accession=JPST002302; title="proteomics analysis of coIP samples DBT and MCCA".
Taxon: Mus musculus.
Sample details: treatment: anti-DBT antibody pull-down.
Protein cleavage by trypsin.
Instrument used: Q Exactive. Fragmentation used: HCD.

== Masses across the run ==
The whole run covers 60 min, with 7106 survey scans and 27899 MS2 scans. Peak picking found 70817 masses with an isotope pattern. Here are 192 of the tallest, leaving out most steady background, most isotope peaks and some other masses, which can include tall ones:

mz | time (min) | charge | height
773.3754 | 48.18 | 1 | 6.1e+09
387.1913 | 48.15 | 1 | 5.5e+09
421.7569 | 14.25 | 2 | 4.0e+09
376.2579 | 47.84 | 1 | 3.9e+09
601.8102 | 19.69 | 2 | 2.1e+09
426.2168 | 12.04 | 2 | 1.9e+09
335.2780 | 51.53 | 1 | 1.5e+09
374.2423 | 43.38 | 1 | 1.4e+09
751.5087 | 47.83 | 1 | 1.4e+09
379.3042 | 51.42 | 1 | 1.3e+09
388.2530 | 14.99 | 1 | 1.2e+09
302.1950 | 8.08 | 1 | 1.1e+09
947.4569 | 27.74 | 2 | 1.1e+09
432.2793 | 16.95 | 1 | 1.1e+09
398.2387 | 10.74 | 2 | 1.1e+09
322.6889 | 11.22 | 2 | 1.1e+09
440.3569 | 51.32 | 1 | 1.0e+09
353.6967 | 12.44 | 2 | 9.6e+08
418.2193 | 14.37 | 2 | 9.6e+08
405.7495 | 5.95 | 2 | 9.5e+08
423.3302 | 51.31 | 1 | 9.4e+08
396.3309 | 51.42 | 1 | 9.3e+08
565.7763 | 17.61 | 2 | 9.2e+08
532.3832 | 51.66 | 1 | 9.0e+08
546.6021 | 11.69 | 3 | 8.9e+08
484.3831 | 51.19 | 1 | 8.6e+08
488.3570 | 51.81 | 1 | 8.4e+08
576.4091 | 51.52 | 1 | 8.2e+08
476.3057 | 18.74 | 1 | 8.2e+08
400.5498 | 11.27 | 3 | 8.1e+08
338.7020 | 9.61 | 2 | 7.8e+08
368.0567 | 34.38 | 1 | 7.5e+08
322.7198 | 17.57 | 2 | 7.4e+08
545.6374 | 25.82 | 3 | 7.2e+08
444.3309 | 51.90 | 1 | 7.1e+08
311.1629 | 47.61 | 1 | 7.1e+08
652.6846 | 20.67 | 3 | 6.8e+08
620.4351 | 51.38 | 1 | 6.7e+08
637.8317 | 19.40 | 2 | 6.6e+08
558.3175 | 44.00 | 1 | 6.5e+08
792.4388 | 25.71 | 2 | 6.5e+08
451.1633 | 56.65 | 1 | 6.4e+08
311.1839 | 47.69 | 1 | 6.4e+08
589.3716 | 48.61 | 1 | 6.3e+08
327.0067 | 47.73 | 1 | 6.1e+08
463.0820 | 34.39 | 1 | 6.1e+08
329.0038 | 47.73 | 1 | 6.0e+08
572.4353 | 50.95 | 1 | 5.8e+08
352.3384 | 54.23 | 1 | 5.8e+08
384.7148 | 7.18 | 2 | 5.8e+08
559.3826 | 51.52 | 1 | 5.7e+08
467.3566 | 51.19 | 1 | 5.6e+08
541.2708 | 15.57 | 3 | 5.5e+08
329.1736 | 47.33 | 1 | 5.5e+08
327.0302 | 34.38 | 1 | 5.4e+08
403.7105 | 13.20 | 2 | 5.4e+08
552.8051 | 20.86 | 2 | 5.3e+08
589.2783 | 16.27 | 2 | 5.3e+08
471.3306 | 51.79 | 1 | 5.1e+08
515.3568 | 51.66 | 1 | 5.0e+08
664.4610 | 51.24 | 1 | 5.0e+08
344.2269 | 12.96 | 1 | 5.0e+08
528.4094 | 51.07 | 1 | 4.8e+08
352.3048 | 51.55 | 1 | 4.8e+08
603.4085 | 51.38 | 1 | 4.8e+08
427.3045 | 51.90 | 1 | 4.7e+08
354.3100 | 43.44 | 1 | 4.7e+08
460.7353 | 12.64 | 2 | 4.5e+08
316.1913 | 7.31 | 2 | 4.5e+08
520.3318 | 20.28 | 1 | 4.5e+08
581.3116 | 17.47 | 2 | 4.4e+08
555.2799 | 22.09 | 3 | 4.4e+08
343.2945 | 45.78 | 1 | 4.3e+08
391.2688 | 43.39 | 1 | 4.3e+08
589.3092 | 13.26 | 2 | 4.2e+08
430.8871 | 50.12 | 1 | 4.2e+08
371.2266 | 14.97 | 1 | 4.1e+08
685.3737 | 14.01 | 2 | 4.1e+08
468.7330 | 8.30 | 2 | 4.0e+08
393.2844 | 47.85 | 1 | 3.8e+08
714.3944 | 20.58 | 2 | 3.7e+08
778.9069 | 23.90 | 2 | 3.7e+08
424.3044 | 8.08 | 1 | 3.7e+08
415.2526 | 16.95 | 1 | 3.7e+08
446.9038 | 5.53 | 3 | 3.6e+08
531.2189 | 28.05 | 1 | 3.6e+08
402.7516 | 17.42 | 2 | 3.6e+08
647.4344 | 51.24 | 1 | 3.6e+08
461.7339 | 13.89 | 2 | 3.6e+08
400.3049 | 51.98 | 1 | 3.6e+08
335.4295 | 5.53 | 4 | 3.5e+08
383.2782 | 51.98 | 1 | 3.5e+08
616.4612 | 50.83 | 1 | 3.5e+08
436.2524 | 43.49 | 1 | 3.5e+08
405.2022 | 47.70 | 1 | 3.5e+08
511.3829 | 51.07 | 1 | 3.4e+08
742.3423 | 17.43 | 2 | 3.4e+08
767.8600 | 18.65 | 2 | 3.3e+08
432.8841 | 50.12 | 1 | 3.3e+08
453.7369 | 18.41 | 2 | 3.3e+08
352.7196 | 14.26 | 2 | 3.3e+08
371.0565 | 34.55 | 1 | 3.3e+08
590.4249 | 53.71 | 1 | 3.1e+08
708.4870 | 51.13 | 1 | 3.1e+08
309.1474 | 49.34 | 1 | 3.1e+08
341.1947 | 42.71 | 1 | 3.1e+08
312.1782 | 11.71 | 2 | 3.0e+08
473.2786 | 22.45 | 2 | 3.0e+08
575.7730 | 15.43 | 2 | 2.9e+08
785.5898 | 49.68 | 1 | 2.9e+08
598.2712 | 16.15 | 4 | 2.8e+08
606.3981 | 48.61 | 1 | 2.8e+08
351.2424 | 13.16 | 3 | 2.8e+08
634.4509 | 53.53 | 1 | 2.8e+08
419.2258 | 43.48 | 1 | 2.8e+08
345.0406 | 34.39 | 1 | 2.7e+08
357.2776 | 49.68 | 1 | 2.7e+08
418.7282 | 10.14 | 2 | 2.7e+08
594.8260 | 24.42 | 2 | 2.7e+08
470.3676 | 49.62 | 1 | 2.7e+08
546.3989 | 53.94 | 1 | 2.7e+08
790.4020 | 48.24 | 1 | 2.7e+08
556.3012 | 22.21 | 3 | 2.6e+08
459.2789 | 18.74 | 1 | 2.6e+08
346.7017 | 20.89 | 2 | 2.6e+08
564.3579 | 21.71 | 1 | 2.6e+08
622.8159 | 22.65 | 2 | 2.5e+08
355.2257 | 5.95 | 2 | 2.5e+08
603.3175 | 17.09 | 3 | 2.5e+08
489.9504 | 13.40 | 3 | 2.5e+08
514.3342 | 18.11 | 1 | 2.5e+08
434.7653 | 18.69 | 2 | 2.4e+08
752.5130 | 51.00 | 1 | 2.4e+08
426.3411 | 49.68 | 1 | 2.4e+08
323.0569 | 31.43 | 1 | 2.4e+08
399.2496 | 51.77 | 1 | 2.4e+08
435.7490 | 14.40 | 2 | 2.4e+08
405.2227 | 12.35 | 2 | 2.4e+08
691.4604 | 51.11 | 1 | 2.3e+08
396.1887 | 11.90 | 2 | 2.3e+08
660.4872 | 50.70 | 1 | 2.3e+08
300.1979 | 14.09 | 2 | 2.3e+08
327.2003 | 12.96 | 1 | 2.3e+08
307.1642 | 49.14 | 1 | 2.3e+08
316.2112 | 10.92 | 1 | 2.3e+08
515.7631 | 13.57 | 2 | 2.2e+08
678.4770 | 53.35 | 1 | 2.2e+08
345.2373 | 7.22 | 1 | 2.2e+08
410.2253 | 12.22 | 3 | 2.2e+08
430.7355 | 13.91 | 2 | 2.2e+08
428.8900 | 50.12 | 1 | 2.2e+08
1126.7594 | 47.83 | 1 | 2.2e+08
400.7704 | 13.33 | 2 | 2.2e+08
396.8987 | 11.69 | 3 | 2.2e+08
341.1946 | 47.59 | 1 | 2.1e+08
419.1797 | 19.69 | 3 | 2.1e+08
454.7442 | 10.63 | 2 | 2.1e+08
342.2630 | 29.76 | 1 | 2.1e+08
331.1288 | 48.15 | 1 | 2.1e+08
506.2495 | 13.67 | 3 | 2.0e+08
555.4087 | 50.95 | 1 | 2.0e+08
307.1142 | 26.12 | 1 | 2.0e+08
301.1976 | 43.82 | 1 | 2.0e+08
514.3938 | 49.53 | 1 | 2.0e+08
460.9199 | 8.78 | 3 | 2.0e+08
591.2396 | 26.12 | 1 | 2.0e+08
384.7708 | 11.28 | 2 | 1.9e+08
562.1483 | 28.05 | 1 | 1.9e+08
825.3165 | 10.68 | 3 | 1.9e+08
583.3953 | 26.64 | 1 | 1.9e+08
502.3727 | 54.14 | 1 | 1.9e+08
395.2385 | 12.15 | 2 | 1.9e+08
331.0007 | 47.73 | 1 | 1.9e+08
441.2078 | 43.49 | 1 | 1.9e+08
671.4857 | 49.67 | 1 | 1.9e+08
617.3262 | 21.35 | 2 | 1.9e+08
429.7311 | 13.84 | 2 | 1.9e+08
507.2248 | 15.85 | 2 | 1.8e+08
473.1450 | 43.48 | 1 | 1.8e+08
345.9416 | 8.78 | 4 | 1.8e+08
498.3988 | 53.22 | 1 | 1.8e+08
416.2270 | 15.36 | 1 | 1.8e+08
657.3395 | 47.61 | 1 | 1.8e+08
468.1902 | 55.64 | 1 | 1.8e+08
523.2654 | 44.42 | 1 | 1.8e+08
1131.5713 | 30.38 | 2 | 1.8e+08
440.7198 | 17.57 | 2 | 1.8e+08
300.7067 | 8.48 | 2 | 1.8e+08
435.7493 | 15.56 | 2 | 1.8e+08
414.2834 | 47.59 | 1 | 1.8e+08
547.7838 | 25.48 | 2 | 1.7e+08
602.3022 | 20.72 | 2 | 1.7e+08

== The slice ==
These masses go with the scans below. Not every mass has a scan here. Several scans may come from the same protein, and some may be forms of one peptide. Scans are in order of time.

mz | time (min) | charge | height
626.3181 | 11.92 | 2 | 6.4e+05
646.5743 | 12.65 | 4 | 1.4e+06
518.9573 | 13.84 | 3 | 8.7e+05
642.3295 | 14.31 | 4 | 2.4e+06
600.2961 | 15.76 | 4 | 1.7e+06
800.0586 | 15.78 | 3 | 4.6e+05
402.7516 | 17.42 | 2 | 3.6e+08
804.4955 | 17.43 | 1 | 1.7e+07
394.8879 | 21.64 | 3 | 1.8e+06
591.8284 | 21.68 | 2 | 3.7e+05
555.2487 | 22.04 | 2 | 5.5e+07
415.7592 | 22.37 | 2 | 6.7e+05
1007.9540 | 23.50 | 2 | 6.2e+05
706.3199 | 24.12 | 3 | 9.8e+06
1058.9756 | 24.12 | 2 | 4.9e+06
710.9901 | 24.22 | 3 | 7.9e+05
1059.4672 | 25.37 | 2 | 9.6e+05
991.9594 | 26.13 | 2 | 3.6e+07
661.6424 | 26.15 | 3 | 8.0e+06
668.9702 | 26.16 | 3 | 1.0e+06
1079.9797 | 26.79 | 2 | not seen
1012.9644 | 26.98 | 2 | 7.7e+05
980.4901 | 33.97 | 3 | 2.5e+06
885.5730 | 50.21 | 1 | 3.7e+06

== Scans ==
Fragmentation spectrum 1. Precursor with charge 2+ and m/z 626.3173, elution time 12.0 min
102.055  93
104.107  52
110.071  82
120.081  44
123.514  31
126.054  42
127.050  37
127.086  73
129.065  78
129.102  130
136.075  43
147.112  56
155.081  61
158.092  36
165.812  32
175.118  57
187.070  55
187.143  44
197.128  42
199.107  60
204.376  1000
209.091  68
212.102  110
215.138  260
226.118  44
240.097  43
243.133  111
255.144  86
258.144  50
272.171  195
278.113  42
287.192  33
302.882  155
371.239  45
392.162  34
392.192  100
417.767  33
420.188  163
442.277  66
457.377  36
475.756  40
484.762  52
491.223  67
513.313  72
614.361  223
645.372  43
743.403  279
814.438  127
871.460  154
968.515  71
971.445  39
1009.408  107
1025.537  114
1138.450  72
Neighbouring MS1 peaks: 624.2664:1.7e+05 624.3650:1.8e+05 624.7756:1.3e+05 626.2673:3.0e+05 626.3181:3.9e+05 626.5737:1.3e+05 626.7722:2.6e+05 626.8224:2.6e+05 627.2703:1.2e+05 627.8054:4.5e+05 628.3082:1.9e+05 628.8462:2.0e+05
What it could be: {"EPGPGAETAAVPR": 0.99}
Source protein: Cytosolic 5'-nucleotidase 1A (Nt5c1a, A3KFX0)
Ion assignments: y1 = 175.118, y2 = 272.171, y3 = 371.239, y4 = 442.277, y5 = 513.313, y6 = 614.361, y7 = 743.403, y8 = 814.438, y9 = 871.460, y10 = 968.515, y10(2+) = 484.762, y11 = 1025.537, y1-NH3 = 158.092, y2-NH3 = 255.144, y10-H2O(2+) = 475.756, b2-H2O = 209.091, b5-H2O = 420.188, b6-H2O = 491.223, a1 = 102.055, a2 = 199.107, int. GPG = 212.102, int. PGA = 226.118

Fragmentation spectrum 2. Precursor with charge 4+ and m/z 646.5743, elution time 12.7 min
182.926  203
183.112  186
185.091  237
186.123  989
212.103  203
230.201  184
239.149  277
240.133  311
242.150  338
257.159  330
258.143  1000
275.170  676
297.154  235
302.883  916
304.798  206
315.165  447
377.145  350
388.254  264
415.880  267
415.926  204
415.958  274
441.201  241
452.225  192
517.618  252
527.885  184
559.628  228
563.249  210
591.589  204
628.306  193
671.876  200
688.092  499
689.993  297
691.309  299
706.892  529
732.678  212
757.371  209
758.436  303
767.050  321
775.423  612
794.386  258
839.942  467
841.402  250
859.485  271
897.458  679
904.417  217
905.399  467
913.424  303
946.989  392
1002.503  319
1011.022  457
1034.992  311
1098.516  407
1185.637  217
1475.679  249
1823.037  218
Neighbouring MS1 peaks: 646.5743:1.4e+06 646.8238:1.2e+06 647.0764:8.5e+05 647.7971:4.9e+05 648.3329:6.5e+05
What it could be: {"GKQ(deam)TM(ox)QVDEHARPQTTLEQLQK": 0.98}
Source protein: 3-ketoacyl-CoA thiolase, mitochondrial (Acaa2, Q8BWT1)
Ion assignments: y2 = 275.170, y3 = 388.254, y6 = 758.436, y7 = 859.485, y10 = 1185.637, y12(2+) = 706.892, y13(2+) = 775.423, y14(2+) = 839.942, y15(2+) = 897.458, y16(2+) = 946.989, y17(2+) = 1011.022, b2 = 186.123, b3 = 315.165, b5 = 563.249, b6 = 691.309, b8 = 905.399, b16(2+) = 913.424, b18(3+) = 689.993, b19(2+) = 1098.516, b19(3+) = 732.678, y2-H2O = 257.159, y2-NH3 = 258.143, y17-NH3(2+) = 1002.503, b3-H2O = 297.154, b8-CH4SO = 841.402, b16-H2O(2+) = 904.417, int. QL = 242.150, int. TM(ox)Q = 377.145

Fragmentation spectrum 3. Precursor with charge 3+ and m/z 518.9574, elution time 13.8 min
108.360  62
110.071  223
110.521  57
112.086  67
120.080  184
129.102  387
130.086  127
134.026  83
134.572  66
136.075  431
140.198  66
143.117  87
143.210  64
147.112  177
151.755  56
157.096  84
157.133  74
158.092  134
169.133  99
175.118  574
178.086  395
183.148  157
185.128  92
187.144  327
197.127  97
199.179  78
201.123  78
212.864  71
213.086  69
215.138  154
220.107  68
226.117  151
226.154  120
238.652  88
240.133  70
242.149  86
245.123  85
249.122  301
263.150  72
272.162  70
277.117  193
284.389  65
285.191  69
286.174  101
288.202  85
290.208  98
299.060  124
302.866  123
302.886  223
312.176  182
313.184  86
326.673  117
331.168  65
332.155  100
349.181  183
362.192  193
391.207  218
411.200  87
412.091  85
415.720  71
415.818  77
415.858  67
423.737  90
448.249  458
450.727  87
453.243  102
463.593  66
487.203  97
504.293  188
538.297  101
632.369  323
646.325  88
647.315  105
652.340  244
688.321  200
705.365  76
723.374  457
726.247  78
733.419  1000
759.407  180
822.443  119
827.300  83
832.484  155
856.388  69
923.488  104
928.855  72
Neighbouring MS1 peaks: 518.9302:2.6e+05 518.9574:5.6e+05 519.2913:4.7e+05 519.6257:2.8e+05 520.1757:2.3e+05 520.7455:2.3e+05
What it could be: {"SPKPQNAVTIAVSSR": 0.99}
Source protein: Cytosolic 5'-nucleotidase 1A (Nt5c1a, A3KFX0)
Ion assignments: y1 = 175.118, y3 = 349.181, y4 = 448.249, y6 = 632.369, y7 = 733.419, y8 = 832.484, b3 = 313.184, b3(2+) = 157.096, b5 = 538.297, b6 = 652.340, b6(2+) = 326.673, b7 = 723.374, b7(2+) = 362.192, b8 = 822.443, b9 = 923.488, y1-NH3 = 158.092, y2-NH3 = 245.123, y3-H2O = 331.168, y3-NH3 = 332.155, b7-H2O = 705.365, b9-H2O(2+) = 453.243, a3 = 285.191, int. AVT = 272.162, int. TIA = 286.174, int. PQNA = 411.200, immonium R-NH3 = 112.086

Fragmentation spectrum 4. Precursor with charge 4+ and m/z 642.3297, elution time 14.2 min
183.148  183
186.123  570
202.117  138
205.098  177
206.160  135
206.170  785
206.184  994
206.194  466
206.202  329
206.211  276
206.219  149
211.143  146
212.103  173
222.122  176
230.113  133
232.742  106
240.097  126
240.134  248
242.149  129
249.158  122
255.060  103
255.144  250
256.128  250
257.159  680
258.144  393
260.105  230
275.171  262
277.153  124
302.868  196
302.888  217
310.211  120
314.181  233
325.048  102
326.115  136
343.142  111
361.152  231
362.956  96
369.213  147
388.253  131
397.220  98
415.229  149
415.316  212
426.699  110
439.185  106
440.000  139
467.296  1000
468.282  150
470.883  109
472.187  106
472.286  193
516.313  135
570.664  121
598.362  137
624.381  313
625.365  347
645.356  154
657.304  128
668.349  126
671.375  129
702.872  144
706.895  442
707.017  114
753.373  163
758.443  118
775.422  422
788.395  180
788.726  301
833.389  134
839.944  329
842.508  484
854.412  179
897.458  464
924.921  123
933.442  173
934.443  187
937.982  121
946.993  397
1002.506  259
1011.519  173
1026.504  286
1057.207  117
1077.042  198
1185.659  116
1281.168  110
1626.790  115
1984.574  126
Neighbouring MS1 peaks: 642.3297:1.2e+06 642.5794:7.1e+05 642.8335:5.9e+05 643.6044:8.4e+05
Relative to scan 2, this peptide measures about 16.98 Da lighter. Shared peaks include that scan's y2, y3, y6, y12(2+), y13(2+), y14(2+), y15(2+) and y16(2+).
What it could be: {"GKQTMQVDEHARPQTTLEQLQK": 0.99}
Source protein: 3-ketoacyl-CoA thiolase, mitochondrial (Acaa2, Q8BWT1)
Ion assignments: y2 = 275.171, y3 = 388.253, y4 = 516.313, y5 = 645.356, y6 = 758.443, y11(2+) = 671.375, y12(2+) = 706.895, y13(2+) = 775.422, y14(2+) = 839.944, y15(2+) = 897.458, y16(2+) = 946.993, b2 = 186.123, b3 = 314.181, b4 = 415.229, b15(2+) = 854.412, y2-H2O = 257.159, y2-NH3 = 258.144, y16-H2O(2+) = 937.982, y17-NH3(2+) = 1002.506, b4-H2O = 397.220, b6-NH3 = 657.304, int. QTM-H2O = 343.142, int. QTM = 361.152

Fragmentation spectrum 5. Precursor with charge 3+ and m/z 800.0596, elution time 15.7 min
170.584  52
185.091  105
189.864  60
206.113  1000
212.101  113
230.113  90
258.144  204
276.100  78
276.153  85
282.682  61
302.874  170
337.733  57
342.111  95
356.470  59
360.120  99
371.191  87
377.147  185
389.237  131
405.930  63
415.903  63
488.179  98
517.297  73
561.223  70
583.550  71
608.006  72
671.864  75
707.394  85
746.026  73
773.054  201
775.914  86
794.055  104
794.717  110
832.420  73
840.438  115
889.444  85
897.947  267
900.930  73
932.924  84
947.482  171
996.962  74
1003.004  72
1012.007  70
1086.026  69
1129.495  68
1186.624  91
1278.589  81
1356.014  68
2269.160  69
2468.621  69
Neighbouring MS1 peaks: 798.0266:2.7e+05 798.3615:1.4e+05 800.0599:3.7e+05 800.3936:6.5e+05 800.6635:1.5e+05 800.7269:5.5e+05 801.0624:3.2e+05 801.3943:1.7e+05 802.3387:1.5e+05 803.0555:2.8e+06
What it could be: {"QTM(ox)QVDEHARPQTTLEQLQ(deam)K": 0.98}
Source protein: 3-ketoacyl-CoA thiolase, mitochondrial (Acaa2, Q8BWT1)
Ion assignments: y2 = 276.153, y3 = 389.237, y4 = 517.297, y10 = 1186.624, y11(2+) = 671.864, y12(2+) = 707.394, y13(2+) = 775.914, y14(2+) = 840.438, y15(2+) = 897.947, y16(2+) = 947.482, b2 = 230.113, b3 = 377.147, y2-H2O = 258.144, y15-NH3(2+) = 889.444, y17-NH3(2+) = 1003.004, b2-H2O = 212.101, b3-NH3 = 360.120, b4-NH3 = 488.179, b16-NH3(2+) = 932.924, b17-NH3(2+) = 996.962, precursor-H2O(3+) = 794.055, int. LEQ = 371.191

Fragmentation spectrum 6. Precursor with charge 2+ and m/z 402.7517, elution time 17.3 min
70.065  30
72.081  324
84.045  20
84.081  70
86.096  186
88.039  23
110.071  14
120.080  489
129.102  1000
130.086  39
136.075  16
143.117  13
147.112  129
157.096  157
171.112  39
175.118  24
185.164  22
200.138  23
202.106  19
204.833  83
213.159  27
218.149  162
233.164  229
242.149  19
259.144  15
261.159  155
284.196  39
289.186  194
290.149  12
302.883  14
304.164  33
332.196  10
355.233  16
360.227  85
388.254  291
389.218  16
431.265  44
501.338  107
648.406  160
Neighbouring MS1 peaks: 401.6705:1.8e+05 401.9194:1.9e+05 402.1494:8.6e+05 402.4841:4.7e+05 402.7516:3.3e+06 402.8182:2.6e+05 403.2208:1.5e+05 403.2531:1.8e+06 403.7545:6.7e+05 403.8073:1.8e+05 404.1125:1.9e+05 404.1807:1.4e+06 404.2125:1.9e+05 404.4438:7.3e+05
What it could be: {"GVFIVAAK": 0.99}
Source protein: 3-ketoacyl-CoA thiolase, mitochondrial (Acaa2, Q8BWT1)
Ion assignments: y1 = 147.112, y2 = 218.149, y3 = 289.186, y4 = 388.254, y5 = 501.338, y6 = 648.406, b2 = 157.096, b3 = 304.164, y1-NH3 = 130.086, y2-H2O = 200.138, a2 = 129.102, int. VA-CO = 143.117, int. VA = 171.112, int. IV-CO = 185.164, int. IV = 213.159, int. FI-CO = 233.164, int. VAA = 242.149, int. FI = 261.159, int. IVA = 284.196, int. IVAA = 355.233, int. VFI = 360.227, int. FIVA = 431.265, immonium V = 72.081, immonium K-NH3 = 84.081, immonium L/I = 86.096, immonium F = 120.080

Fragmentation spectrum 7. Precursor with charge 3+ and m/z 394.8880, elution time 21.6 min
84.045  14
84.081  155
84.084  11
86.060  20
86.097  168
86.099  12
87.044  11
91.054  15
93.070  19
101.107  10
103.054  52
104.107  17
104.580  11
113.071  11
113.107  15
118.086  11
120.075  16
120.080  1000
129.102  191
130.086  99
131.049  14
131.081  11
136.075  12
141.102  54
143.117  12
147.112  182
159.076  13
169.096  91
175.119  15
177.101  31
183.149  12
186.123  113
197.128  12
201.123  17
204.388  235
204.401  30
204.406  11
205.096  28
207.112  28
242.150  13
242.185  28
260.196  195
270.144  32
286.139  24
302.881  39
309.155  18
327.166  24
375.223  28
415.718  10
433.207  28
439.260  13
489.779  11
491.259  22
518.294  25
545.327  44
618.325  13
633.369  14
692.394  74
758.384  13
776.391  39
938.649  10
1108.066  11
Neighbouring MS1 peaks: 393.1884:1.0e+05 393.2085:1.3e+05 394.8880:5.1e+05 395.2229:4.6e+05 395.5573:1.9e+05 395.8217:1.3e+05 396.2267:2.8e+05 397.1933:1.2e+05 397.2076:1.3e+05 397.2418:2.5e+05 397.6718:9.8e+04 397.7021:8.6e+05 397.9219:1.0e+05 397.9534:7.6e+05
What it could be: {"FGTK(cam)FGLDLK": 0.90}
Source protein: 3-ketoacyl-CoA thiolase, mitochondrial (Acaa2, Q8BWT1)
Ion assignments: y1 = 147.112, y2 = 260.196, y3 = 375.223, y5 = 545.327, y6 = 692.394, y7(2+) = 439.260, y8(2+) = 489.779, y9(2+) = 518.294, b2 = 205.096, b4 = 491.259, y1-H2O = 129.102, y1-NH3 = 130.086, y2-H2O = 242.185, a2 = 177.101, int. GT-CO = 131.081, int. GT = 159.076, int. GLD = 286.139, int. FGLD = 433.207, immonium K-NH3 = 84.081, immonium L/I = 86.097, immonium K = 101.107, immonium F = 120.080

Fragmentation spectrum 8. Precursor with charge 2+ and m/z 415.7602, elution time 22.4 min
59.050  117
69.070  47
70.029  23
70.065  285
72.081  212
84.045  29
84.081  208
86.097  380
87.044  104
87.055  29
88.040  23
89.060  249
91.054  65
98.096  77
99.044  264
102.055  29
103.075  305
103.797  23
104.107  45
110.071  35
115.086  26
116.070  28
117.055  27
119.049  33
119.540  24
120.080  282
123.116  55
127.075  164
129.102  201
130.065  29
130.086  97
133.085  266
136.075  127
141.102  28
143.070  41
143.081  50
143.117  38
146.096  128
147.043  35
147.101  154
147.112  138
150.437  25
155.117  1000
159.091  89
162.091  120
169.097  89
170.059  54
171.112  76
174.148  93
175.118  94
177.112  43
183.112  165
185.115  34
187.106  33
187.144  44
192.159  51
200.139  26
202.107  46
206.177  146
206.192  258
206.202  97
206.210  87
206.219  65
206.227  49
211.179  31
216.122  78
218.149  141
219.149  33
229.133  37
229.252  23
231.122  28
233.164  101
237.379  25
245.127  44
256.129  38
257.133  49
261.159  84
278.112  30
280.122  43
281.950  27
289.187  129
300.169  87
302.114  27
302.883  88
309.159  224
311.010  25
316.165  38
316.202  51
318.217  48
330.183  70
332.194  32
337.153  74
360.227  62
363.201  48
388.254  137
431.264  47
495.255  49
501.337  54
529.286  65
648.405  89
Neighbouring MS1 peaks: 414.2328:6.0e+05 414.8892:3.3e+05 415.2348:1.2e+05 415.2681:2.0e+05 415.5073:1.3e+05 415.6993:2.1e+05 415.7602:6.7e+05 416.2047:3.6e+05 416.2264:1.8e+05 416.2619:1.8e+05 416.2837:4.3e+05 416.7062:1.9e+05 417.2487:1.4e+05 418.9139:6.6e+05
Relative to scan 6, this peptide measures about 26.02 Da heavier. The peaks in common include that scan's y1, y2, y3, y4, y5 and y6. Moved by the same mass: that scan's b2 to 183.112, b3 to 330.183.
What it could be: {"(+26)-GVFIVAAK": 0.70}
Source protein: 3-ketoacyl-CoA thiolase, mitochondrial (Acaa2, Q8BWT1), if the peptide is right
Ion assignments: y1 = 147.112, y2 = 218.149, y3 = 289.187, y4 = 388.254, y5 = 501.337, y6 = 648.405, b1 = 84.045, b2 = 183.112, b3 = 330.183, y1-H2O = 129.102, y1-NH3 = 130.086, y2-H2O = 200.139, a2 = 155.117, int. VFI = 360.227, int. FIVA = 431.264, immonium V = 72.081, immonium K-NH3 = 84.081, immonium L/I = 86.097, immonium F = 120.080

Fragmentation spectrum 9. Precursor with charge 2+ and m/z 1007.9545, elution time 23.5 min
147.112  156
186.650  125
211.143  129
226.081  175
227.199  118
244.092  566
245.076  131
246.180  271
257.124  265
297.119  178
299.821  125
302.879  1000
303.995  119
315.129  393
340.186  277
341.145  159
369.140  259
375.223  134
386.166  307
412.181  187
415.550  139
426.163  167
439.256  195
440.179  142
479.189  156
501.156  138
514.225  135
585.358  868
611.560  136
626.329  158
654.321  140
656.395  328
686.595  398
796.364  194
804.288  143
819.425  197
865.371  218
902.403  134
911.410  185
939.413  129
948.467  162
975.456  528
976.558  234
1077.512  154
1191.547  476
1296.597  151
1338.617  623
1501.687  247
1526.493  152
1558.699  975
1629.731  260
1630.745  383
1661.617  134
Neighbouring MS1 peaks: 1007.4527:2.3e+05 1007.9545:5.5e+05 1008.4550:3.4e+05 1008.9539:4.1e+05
What it could be: {"AANEAGYFNEEM(diox)APIEVK": 0.90}
Source protein: 3-ketoacyl-CoA thiolase, mitochondrial (Acaa2, Q8BWT1)
Ion assignments: y1 = 147.112, y2 = 246.180, y3 = 375.223, y5 = 585.358, y6 = 656.395, y7 = 819.425, y8 = 948.467, y9 = 1077.512, y10 = 1191.547, y11 = 1338.617, y12 = 1501.687, y13 = 1558.699, y14 = 1629.731, b3 = 257.124, b4 = 386.166, b6 = 514.225, b4-NH3 = 369.140, b5-NH3 = 440.179, int. PI = 211.143, int. NE-H2O = 226.081, int. NE = 244.092, int. ANE-H2O = 297.119, int. ANE = 315.129, int. PIE = 340.186, int. PIEV = 439.256, y14 13C = 1630.745

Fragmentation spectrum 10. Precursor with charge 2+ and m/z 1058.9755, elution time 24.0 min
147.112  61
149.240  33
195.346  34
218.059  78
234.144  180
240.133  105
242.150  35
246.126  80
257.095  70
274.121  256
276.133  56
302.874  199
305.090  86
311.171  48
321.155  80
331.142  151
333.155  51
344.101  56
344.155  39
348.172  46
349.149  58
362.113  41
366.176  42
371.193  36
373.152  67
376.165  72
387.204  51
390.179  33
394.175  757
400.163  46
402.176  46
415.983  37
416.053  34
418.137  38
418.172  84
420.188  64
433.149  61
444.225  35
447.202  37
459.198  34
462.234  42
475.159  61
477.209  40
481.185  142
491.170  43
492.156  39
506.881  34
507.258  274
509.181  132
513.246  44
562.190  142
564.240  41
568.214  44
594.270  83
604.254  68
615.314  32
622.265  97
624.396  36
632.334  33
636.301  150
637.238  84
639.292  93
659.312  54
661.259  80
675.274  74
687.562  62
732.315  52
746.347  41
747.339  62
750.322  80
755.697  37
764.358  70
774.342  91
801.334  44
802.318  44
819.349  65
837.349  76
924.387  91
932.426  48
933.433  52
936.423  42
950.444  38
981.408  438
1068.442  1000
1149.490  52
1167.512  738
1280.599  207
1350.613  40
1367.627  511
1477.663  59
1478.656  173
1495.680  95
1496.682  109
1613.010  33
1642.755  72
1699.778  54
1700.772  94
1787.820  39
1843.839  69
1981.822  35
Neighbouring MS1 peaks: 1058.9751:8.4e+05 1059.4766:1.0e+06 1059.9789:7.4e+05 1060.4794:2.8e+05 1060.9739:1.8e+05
What it could be: {"LC(cam)GSGFQSIVSGC(cam)QEIC(cam)SK": 0.99}
Source protein: 3-ketoacyl-CoA thiolase, mitochondrial (Acaa2, Q8BWT1)
Ion assignments: y1 = 147.112, y2 = 234.144, y3 = 394.175, y4 = 507.258, y5 = 636.301, y6 = 764.358, y7 = 924.387, y8 = 981.408, y9 = 1068.442, y10 = 1167.512, y11 = 1280.599, y12 = 1367.627, y13 = 1495.680, y14 = 1642.755, y15 = 1699.778, y17 = 1843.839, b2 = 274.121, b3 = 331.142, b4 = 418.172, b6 = 622.265, b7 = 750.322, b8 = 837.349, b9 = 950.444, y3-H2O = 376.165, y6-H2O = 746.347, y6-NH3 = 747.339, y10-H2O = 1149.490, y12-NH3 = 1350.613, y13-H2O = 1477.663, y13-NH3 = 1478.656, b4-H2O = 400.163, b6-H2O = 604.254, b7-H2O = 732.315, b8-H2O = 819.349, b9-H2O = 932.426, a2 = 246.126, a4 = 390.179, a6 = 594.270, int. C(cam)G = 218.059, int. FQ = 276.133, int. C(cam)GS = 305.090, int. GFQ = 333.155, int. GSGF = 349.149, int. C(cam)GSG = 362.113, int. QEI = 371.193, int. C(cam)QE = 418.137, int. SGFQ = 420.188, int. SGC(cam)Q = 433.149, int. GC(cam)QE = 475.159, b9-H2O 13C = 933.433, y13 13C = 1496.682, y15 13C = 1700.772

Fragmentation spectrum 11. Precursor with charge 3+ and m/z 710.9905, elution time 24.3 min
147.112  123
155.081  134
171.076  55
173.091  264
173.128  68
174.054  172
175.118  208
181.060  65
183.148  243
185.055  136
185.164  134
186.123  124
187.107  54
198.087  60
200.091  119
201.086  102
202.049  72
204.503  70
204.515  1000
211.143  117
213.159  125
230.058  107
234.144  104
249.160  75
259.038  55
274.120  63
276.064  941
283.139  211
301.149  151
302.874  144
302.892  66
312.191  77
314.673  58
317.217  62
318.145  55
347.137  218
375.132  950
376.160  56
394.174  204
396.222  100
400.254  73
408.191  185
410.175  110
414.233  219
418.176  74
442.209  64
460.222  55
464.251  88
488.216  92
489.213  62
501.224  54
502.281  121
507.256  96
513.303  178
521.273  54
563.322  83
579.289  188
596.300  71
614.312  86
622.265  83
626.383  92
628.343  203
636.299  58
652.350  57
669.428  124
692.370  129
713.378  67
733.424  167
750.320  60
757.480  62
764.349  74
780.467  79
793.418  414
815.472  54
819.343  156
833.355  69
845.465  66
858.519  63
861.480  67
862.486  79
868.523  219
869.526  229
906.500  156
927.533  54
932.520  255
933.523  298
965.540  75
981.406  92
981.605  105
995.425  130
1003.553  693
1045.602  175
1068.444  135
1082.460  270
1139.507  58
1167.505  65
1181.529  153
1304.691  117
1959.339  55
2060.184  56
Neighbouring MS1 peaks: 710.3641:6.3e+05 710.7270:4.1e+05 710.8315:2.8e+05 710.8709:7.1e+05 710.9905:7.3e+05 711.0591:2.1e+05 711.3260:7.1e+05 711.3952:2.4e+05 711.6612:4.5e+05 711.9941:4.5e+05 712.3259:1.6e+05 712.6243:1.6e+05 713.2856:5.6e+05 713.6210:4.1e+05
What it could be: {"LC(cam)GSGFQSIVSGC(pam)QEIC(cam)SK": 0.40}
Source protein: 3-ketoacyl-CoA thiolase, mitochondrial (Acaa2, Q8BWT1), if the peptide is right
Ion assignments: y1 = 147.112, y2 = 234.144, y3 = 394.174, y4 = 507.256, y5 = 636.299, y6 = 764.349, y8 = 995.425, y9 = 1082.460, y10 = 1181.529, b2 = 274.120, b4 = 418.176, b6 = 622.265, b7 = 750.320, y3-H2O = 376.160, y8-H2O(2+) = 489.213, b8-H2O = 819.343

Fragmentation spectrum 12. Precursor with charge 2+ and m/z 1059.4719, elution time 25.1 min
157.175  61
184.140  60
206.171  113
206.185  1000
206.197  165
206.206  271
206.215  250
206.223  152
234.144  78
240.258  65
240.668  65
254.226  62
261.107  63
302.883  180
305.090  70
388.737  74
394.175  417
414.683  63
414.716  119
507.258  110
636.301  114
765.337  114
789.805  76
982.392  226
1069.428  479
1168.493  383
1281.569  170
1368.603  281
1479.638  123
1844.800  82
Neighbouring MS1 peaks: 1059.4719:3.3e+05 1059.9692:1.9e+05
Relative to scan 10, the neutral mass is about 0.99 Da heavier. The peaks in common include scan 10's y2, y3, y4 and y5. Moved by the same mass: scan 10's y6 to 765.337, y8 to 982.392, y9 to 1069.428, y10 to 1168.493, y11 to 1281.569.
What it could be: {"LC(cam)GSGFQSIVSGC(cam)Q(deam)EIC(cam)SK": 0.98}
Source protein: 3-ketoacyl-CoA thiolase, mitochondrial (Acaa2, Q8BWT1)
Ion assignments: y2 = 234.144, y3 = 394.175, y4 = 507.258, y5 = 636.301, y6 = 765.337, y8 = 982.392, y9 = 1069.428, y10 = 1168.493, y11 = 1281.569, y12 = 1368.603, y17 = 1844.800, y13-NH3 = 1479.638, int. C(cam)GS = 305.090

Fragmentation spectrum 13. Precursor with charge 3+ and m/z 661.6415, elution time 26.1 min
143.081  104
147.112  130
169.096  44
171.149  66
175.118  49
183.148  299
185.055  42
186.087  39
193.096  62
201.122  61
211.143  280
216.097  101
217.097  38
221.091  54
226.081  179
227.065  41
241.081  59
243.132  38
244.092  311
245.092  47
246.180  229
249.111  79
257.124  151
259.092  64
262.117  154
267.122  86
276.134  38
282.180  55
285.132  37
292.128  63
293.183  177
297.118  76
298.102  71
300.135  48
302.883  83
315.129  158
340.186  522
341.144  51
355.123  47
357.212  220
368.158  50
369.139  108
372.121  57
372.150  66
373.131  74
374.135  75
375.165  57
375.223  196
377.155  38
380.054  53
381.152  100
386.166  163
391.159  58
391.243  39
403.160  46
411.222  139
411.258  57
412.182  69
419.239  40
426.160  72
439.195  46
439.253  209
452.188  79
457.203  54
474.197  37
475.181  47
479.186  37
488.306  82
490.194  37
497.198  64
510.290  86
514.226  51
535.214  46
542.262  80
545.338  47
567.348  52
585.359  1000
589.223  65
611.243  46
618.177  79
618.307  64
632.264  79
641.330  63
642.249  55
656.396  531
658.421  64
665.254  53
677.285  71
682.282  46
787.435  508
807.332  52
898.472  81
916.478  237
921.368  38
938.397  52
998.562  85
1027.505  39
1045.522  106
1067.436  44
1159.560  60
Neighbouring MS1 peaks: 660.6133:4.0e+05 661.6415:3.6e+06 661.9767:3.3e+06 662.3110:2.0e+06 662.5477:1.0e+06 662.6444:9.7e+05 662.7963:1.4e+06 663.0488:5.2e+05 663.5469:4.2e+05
Compared with scan 9, the neutral mass is about 31.99 Da lighter. Recurring here: that scan's b3, b4, b6, y1, y2, y3, y5 and y6. Shifted by that mass: that scan's y7 to 787.435, y8 to 916.478, y9 to 1045.522, y10 to 1159.560.
What it could be: {"AANEAGYFNEEMAPIEVK": 0.99}
Source protein: 3-ketoacyl-CoA thiolase, mitochondrial (Acaa2, Q8BWT1)
Ion assignments: y1 = 147.112, y2 = 246.180, y3 = 375.223, y4 = 488.306, y5 = 585.359, y5(2+) = 293.183, y6 = 656.396, y7 = 787.435, y8 = 916.478, y9 = 1045.522, y10 = 1159.560, b2 = 143.081, b3 = 257.124, b4 = 386.166, b5 = 457.203, b6 = 514.226, b7 = 677.285, b9 = 938.397, b10 = 1067.436, y3-H2O = 357.212, y5-H2O = 567.348, y8-H2O = 898.472, y9-H2O = 1027.505, b4-H2O = 368.158, b4-NH3 = 369.139, b5-H2O = 439.195, b6-NH3 = 497.198, b8-NH3 = 807.332, b9-NH3 = 921.368, int. AP = 169.096, int. PI-CO = 183.148, int. AN = 186.087, int. GY-CO = 193.096, int. PI = 211.143, int. NE-CO = 216.097, int. GY = 221.091, int. NE-H2O = 226.081, int. EE-H2O = 241.081, int. IE = 243.132, int. NE = 244.092, int. EE = 259.092, int. FN = 262.117, int. API = 282.180, int. AGY = 292.128, int. ANE-H2O = 297.118, int. MAP = 300.135, int. ANE = 315.129, int. PIE = 340.186, int. NEE-H2O = 355.123, int. NEAG = 372.150, int. NEE = 373.131, int. FNE = 391.159, int. APIE = 411.222, int. PIEV = 439.253

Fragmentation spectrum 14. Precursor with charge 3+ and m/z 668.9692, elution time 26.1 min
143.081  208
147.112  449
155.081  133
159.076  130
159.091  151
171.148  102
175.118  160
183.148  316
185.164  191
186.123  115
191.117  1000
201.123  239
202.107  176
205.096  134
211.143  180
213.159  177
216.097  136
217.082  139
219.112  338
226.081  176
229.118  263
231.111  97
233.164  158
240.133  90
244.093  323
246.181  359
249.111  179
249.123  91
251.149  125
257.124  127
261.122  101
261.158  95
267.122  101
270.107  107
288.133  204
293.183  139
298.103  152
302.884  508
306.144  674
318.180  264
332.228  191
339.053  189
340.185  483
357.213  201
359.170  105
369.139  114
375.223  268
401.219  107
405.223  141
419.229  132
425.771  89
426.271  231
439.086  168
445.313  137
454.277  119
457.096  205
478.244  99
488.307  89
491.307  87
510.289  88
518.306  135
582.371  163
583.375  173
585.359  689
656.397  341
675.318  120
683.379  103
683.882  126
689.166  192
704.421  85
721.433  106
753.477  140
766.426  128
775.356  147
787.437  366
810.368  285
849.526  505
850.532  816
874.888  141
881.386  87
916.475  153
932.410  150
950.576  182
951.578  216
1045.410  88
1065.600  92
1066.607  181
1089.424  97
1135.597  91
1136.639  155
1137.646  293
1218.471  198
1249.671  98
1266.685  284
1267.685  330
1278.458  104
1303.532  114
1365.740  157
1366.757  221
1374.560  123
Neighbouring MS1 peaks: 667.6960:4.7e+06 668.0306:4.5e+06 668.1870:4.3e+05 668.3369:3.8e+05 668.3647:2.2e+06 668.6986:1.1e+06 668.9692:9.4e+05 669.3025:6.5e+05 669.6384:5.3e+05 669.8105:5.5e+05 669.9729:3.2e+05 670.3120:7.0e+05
Relative to scan 13, the neutral mass is about 21.98 Da heavier. The peaks in common include that scan's y2, y3, y4, y5, y5(2+), y6, y7 and y8. Moved by the same mass: that scan's b10 to 1089.424.
What it could be: {"AANEAGYFNEEMAPIEVK with a sodium ion in place of a proton (+21.982 Da); the site is not settled": 0.90}
Source protein: 3-ketoacyl-CoA thiolase, mitochondrial (Acaa2, Q8BWT1)
Ion assignments: y1 = 147.112, y2 = 246.181, y3 = 375.223, y4 = 488.307, y5 = 585.359, y5(2+) = 293.183, y6 = 656.397, y7 = 787.437, y8 = 916.475, y14(2+) = 810.368, y15(2+) = 874.888, b2 = 143.081, b3 = 257.124, b10 = 1089.424, b11 = 1218.471, y3-H2O = 357.213, b4-NH3 = 369.139, int. PIE = 340.185

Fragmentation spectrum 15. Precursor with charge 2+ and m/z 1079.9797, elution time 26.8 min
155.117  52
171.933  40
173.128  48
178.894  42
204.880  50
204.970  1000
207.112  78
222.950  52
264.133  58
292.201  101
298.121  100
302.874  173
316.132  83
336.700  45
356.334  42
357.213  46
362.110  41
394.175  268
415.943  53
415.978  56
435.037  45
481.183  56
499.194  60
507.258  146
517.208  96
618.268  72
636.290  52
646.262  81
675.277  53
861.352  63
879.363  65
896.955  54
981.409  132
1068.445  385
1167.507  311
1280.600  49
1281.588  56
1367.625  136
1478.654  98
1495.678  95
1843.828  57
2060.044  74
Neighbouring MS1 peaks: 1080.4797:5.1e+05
Compared with scan 10, the neutral mass is about 42.01 Da heavier. Shared peaks include that scan's y4, y8, y9, y10, y11, y12, y13 and y17. Moved by the same mass: scan 10's b2 to 316.132, b8 to 879.363.
What it could be: {"(ac)-LC(cam)GSGFQSIVSGC(cam)QEIC(cam)SK": 0.80}
Source protein: 3-ketoacyl-CoA thiolase, mitochondrial (Acaa2, Q8BWT1), if the peptide is right
Ion assignments: y3 = 394.175, y4 = 507.258, y8 = 981.409, y9 = 1068.445, y10 = 1167.507, y11 = 1280.600, y12 = 1367.625, y13 = 1495.678, y17 = 1843.828, b2 = 316.132, b5 = 517.208, b8 = 879.363, y13-NH3 = 1478.654, b2-H2O = 298.121, b5-H2O = 499.194, b6-H2O = 646.262, b8-H2O = 861.352, int. IVSG = 357.213, int. C(cam)GSG = 362.110

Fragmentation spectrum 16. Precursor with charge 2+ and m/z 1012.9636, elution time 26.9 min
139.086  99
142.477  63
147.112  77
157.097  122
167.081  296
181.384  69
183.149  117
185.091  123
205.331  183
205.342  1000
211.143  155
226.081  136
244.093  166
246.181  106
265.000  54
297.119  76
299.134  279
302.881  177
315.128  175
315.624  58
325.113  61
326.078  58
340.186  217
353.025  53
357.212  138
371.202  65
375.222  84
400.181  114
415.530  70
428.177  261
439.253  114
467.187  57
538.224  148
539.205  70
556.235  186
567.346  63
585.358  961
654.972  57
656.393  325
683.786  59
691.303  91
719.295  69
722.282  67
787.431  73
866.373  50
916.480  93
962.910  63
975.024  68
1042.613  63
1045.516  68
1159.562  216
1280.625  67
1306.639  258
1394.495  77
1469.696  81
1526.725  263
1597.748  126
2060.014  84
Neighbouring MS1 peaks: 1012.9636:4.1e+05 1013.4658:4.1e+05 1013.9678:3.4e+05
Relative to scan 13, the neutral mass is about 42.01 Da heavier. Recurring here: that scan's y2, y3, y5, y6, y7, y8, y9 and y10. Shifted by that mass: scan 13's b2 to 185.091, b3 to 299.134, b4 to 428.177, b6 to 556.235, b7 to 719.295.
What it could be: {"(ac)-AANEAGYFNEEMAPIEVK": 0.80}
Source protein: 3-ketoacyl-CoA thiolase, mitochondrial (Acaa2, Q8BWT1), if the peptide is right
Ion assignments: y1 = 147.112, y2 = 246.181, y3 = 375.222, y5 = 585.358, y6 = 656.393, y7 = 787.431, y8 = 916.480, y9 = 1045.516, y10 = 1159.562, y11 = 1306.639, y12 = 1469.696, y13 = 1526.725, y14 = 1597.748, b2 = 185.091, b3 = 299.134, b4 = 428.177, b6 = 556.235, b7 = 719.295, b8 = 866.373, y3-H2O = 357.212, y5-H2O = 567.346, b2-H2O = 167.081, b6-H2O = 538.224, b6-NH3 = 539.205, a2 = 157.097, a4 = 400.181, a7 = 691.303, int. PI-CO = 183.149, int. PI = 211.143, int. NE-H2O = 226.081, int. NE = 244.093, int. ANE-H2O = 297.119, int. ANE = 315.128, int. PIE = 340.186, int. PIEV = 439.253

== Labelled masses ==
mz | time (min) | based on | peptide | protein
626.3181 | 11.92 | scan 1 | EPGPGAETAAVPR | Nt5c1a
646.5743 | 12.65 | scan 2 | GKQ(deam)TM(ox)QVDEHARPQTTLEQLQK | Acaa2
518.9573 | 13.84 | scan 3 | SPKPQNAVTIAVSSR | Nt5c1a
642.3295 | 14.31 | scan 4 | GKQTMQVDEHARPQTTLEQLQK | Acaa2
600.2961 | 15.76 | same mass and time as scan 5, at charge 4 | QTM(ox)QVDEHARPQTTLEQLQ(deam)K | Acaa2
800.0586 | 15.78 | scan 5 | QTM(ox)QVDEHARPQTTLEQLQ(deam)K | Acaa2
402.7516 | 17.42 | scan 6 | GVFIVAAK | Acaa2
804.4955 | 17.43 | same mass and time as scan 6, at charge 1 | GVFIVAAK | Acaa2
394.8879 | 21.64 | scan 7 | FGTK(cam)FGLDLK | Acaa2
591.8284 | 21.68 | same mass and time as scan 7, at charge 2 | FGTK(cam)FGLDLK | Acaa2
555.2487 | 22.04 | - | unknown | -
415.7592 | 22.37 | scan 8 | (+26)-GVFIVAAK (uncertain) | Acaa2, if the peptide is right
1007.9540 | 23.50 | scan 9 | AANEAGYFNEEM(diox)APIEVK | Acaa2
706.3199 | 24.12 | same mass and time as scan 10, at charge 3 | LC(cam)GSGFQSIVSGC(cam)QEIC(cam)SK | Acaa2
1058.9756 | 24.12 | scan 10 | LC(cam)GSGFQSIVSGC(cam)QEIC(cam)SK | Acaa2
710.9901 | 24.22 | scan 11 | LC(cam)GSGFQSIVSGC(pam)QEIC(cam)SK (only a guess) | Acaa2, if the peptide is right
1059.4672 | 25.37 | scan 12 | LC(cam)GSGFQSIVSGC(cam)Q(deam)EIC(cam)SK | Acaa2
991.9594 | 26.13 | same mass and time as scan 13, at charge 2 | AANEAGYFNEEMAPIEVK | Acaa2
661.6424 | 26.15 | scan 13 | AANEAGYFNEEMAPIEVK | Acaa2
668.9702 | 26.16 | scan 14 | AANEAGYFNEEMAPIEVK with a sodium ion in place of a proton (+21.982 Da) (unlocalised) | Acaa2
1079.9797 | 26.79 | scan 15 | (ac)-LC(cam)GSGFQSIVSGC(cam)QEIC(cam)SK (uncertain) | Acaa2, if the peptide is right
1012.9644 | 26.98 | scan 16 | (ac)-AANEAGYFNEEMAPIEVK (uncertain) | Acaa2, if the peptide is right
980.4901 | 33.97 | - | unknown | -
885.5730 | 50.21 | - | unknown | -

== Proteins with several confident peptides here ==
- Scans 1 and 3: 2 peptides of Cytosolic 5'-nucleotidase 1A (Nt5c1a, A3KFX0). These scans cover residues 11-23 and 42-56 of its 365 residues.
- Scans 2, 4, 5, 6, 7, 9, 10, 12, 13 and 14: 6 peptides of 3-ketoacyl-CoA thiolase, mitochondrial (Acaa2, Q8BWT1). These scans cover residues 6-13, 91-109, 134-143, 192-209 and 213-234 of its 397 residues. Scans 8, 11, 15 and 16 may belong here too.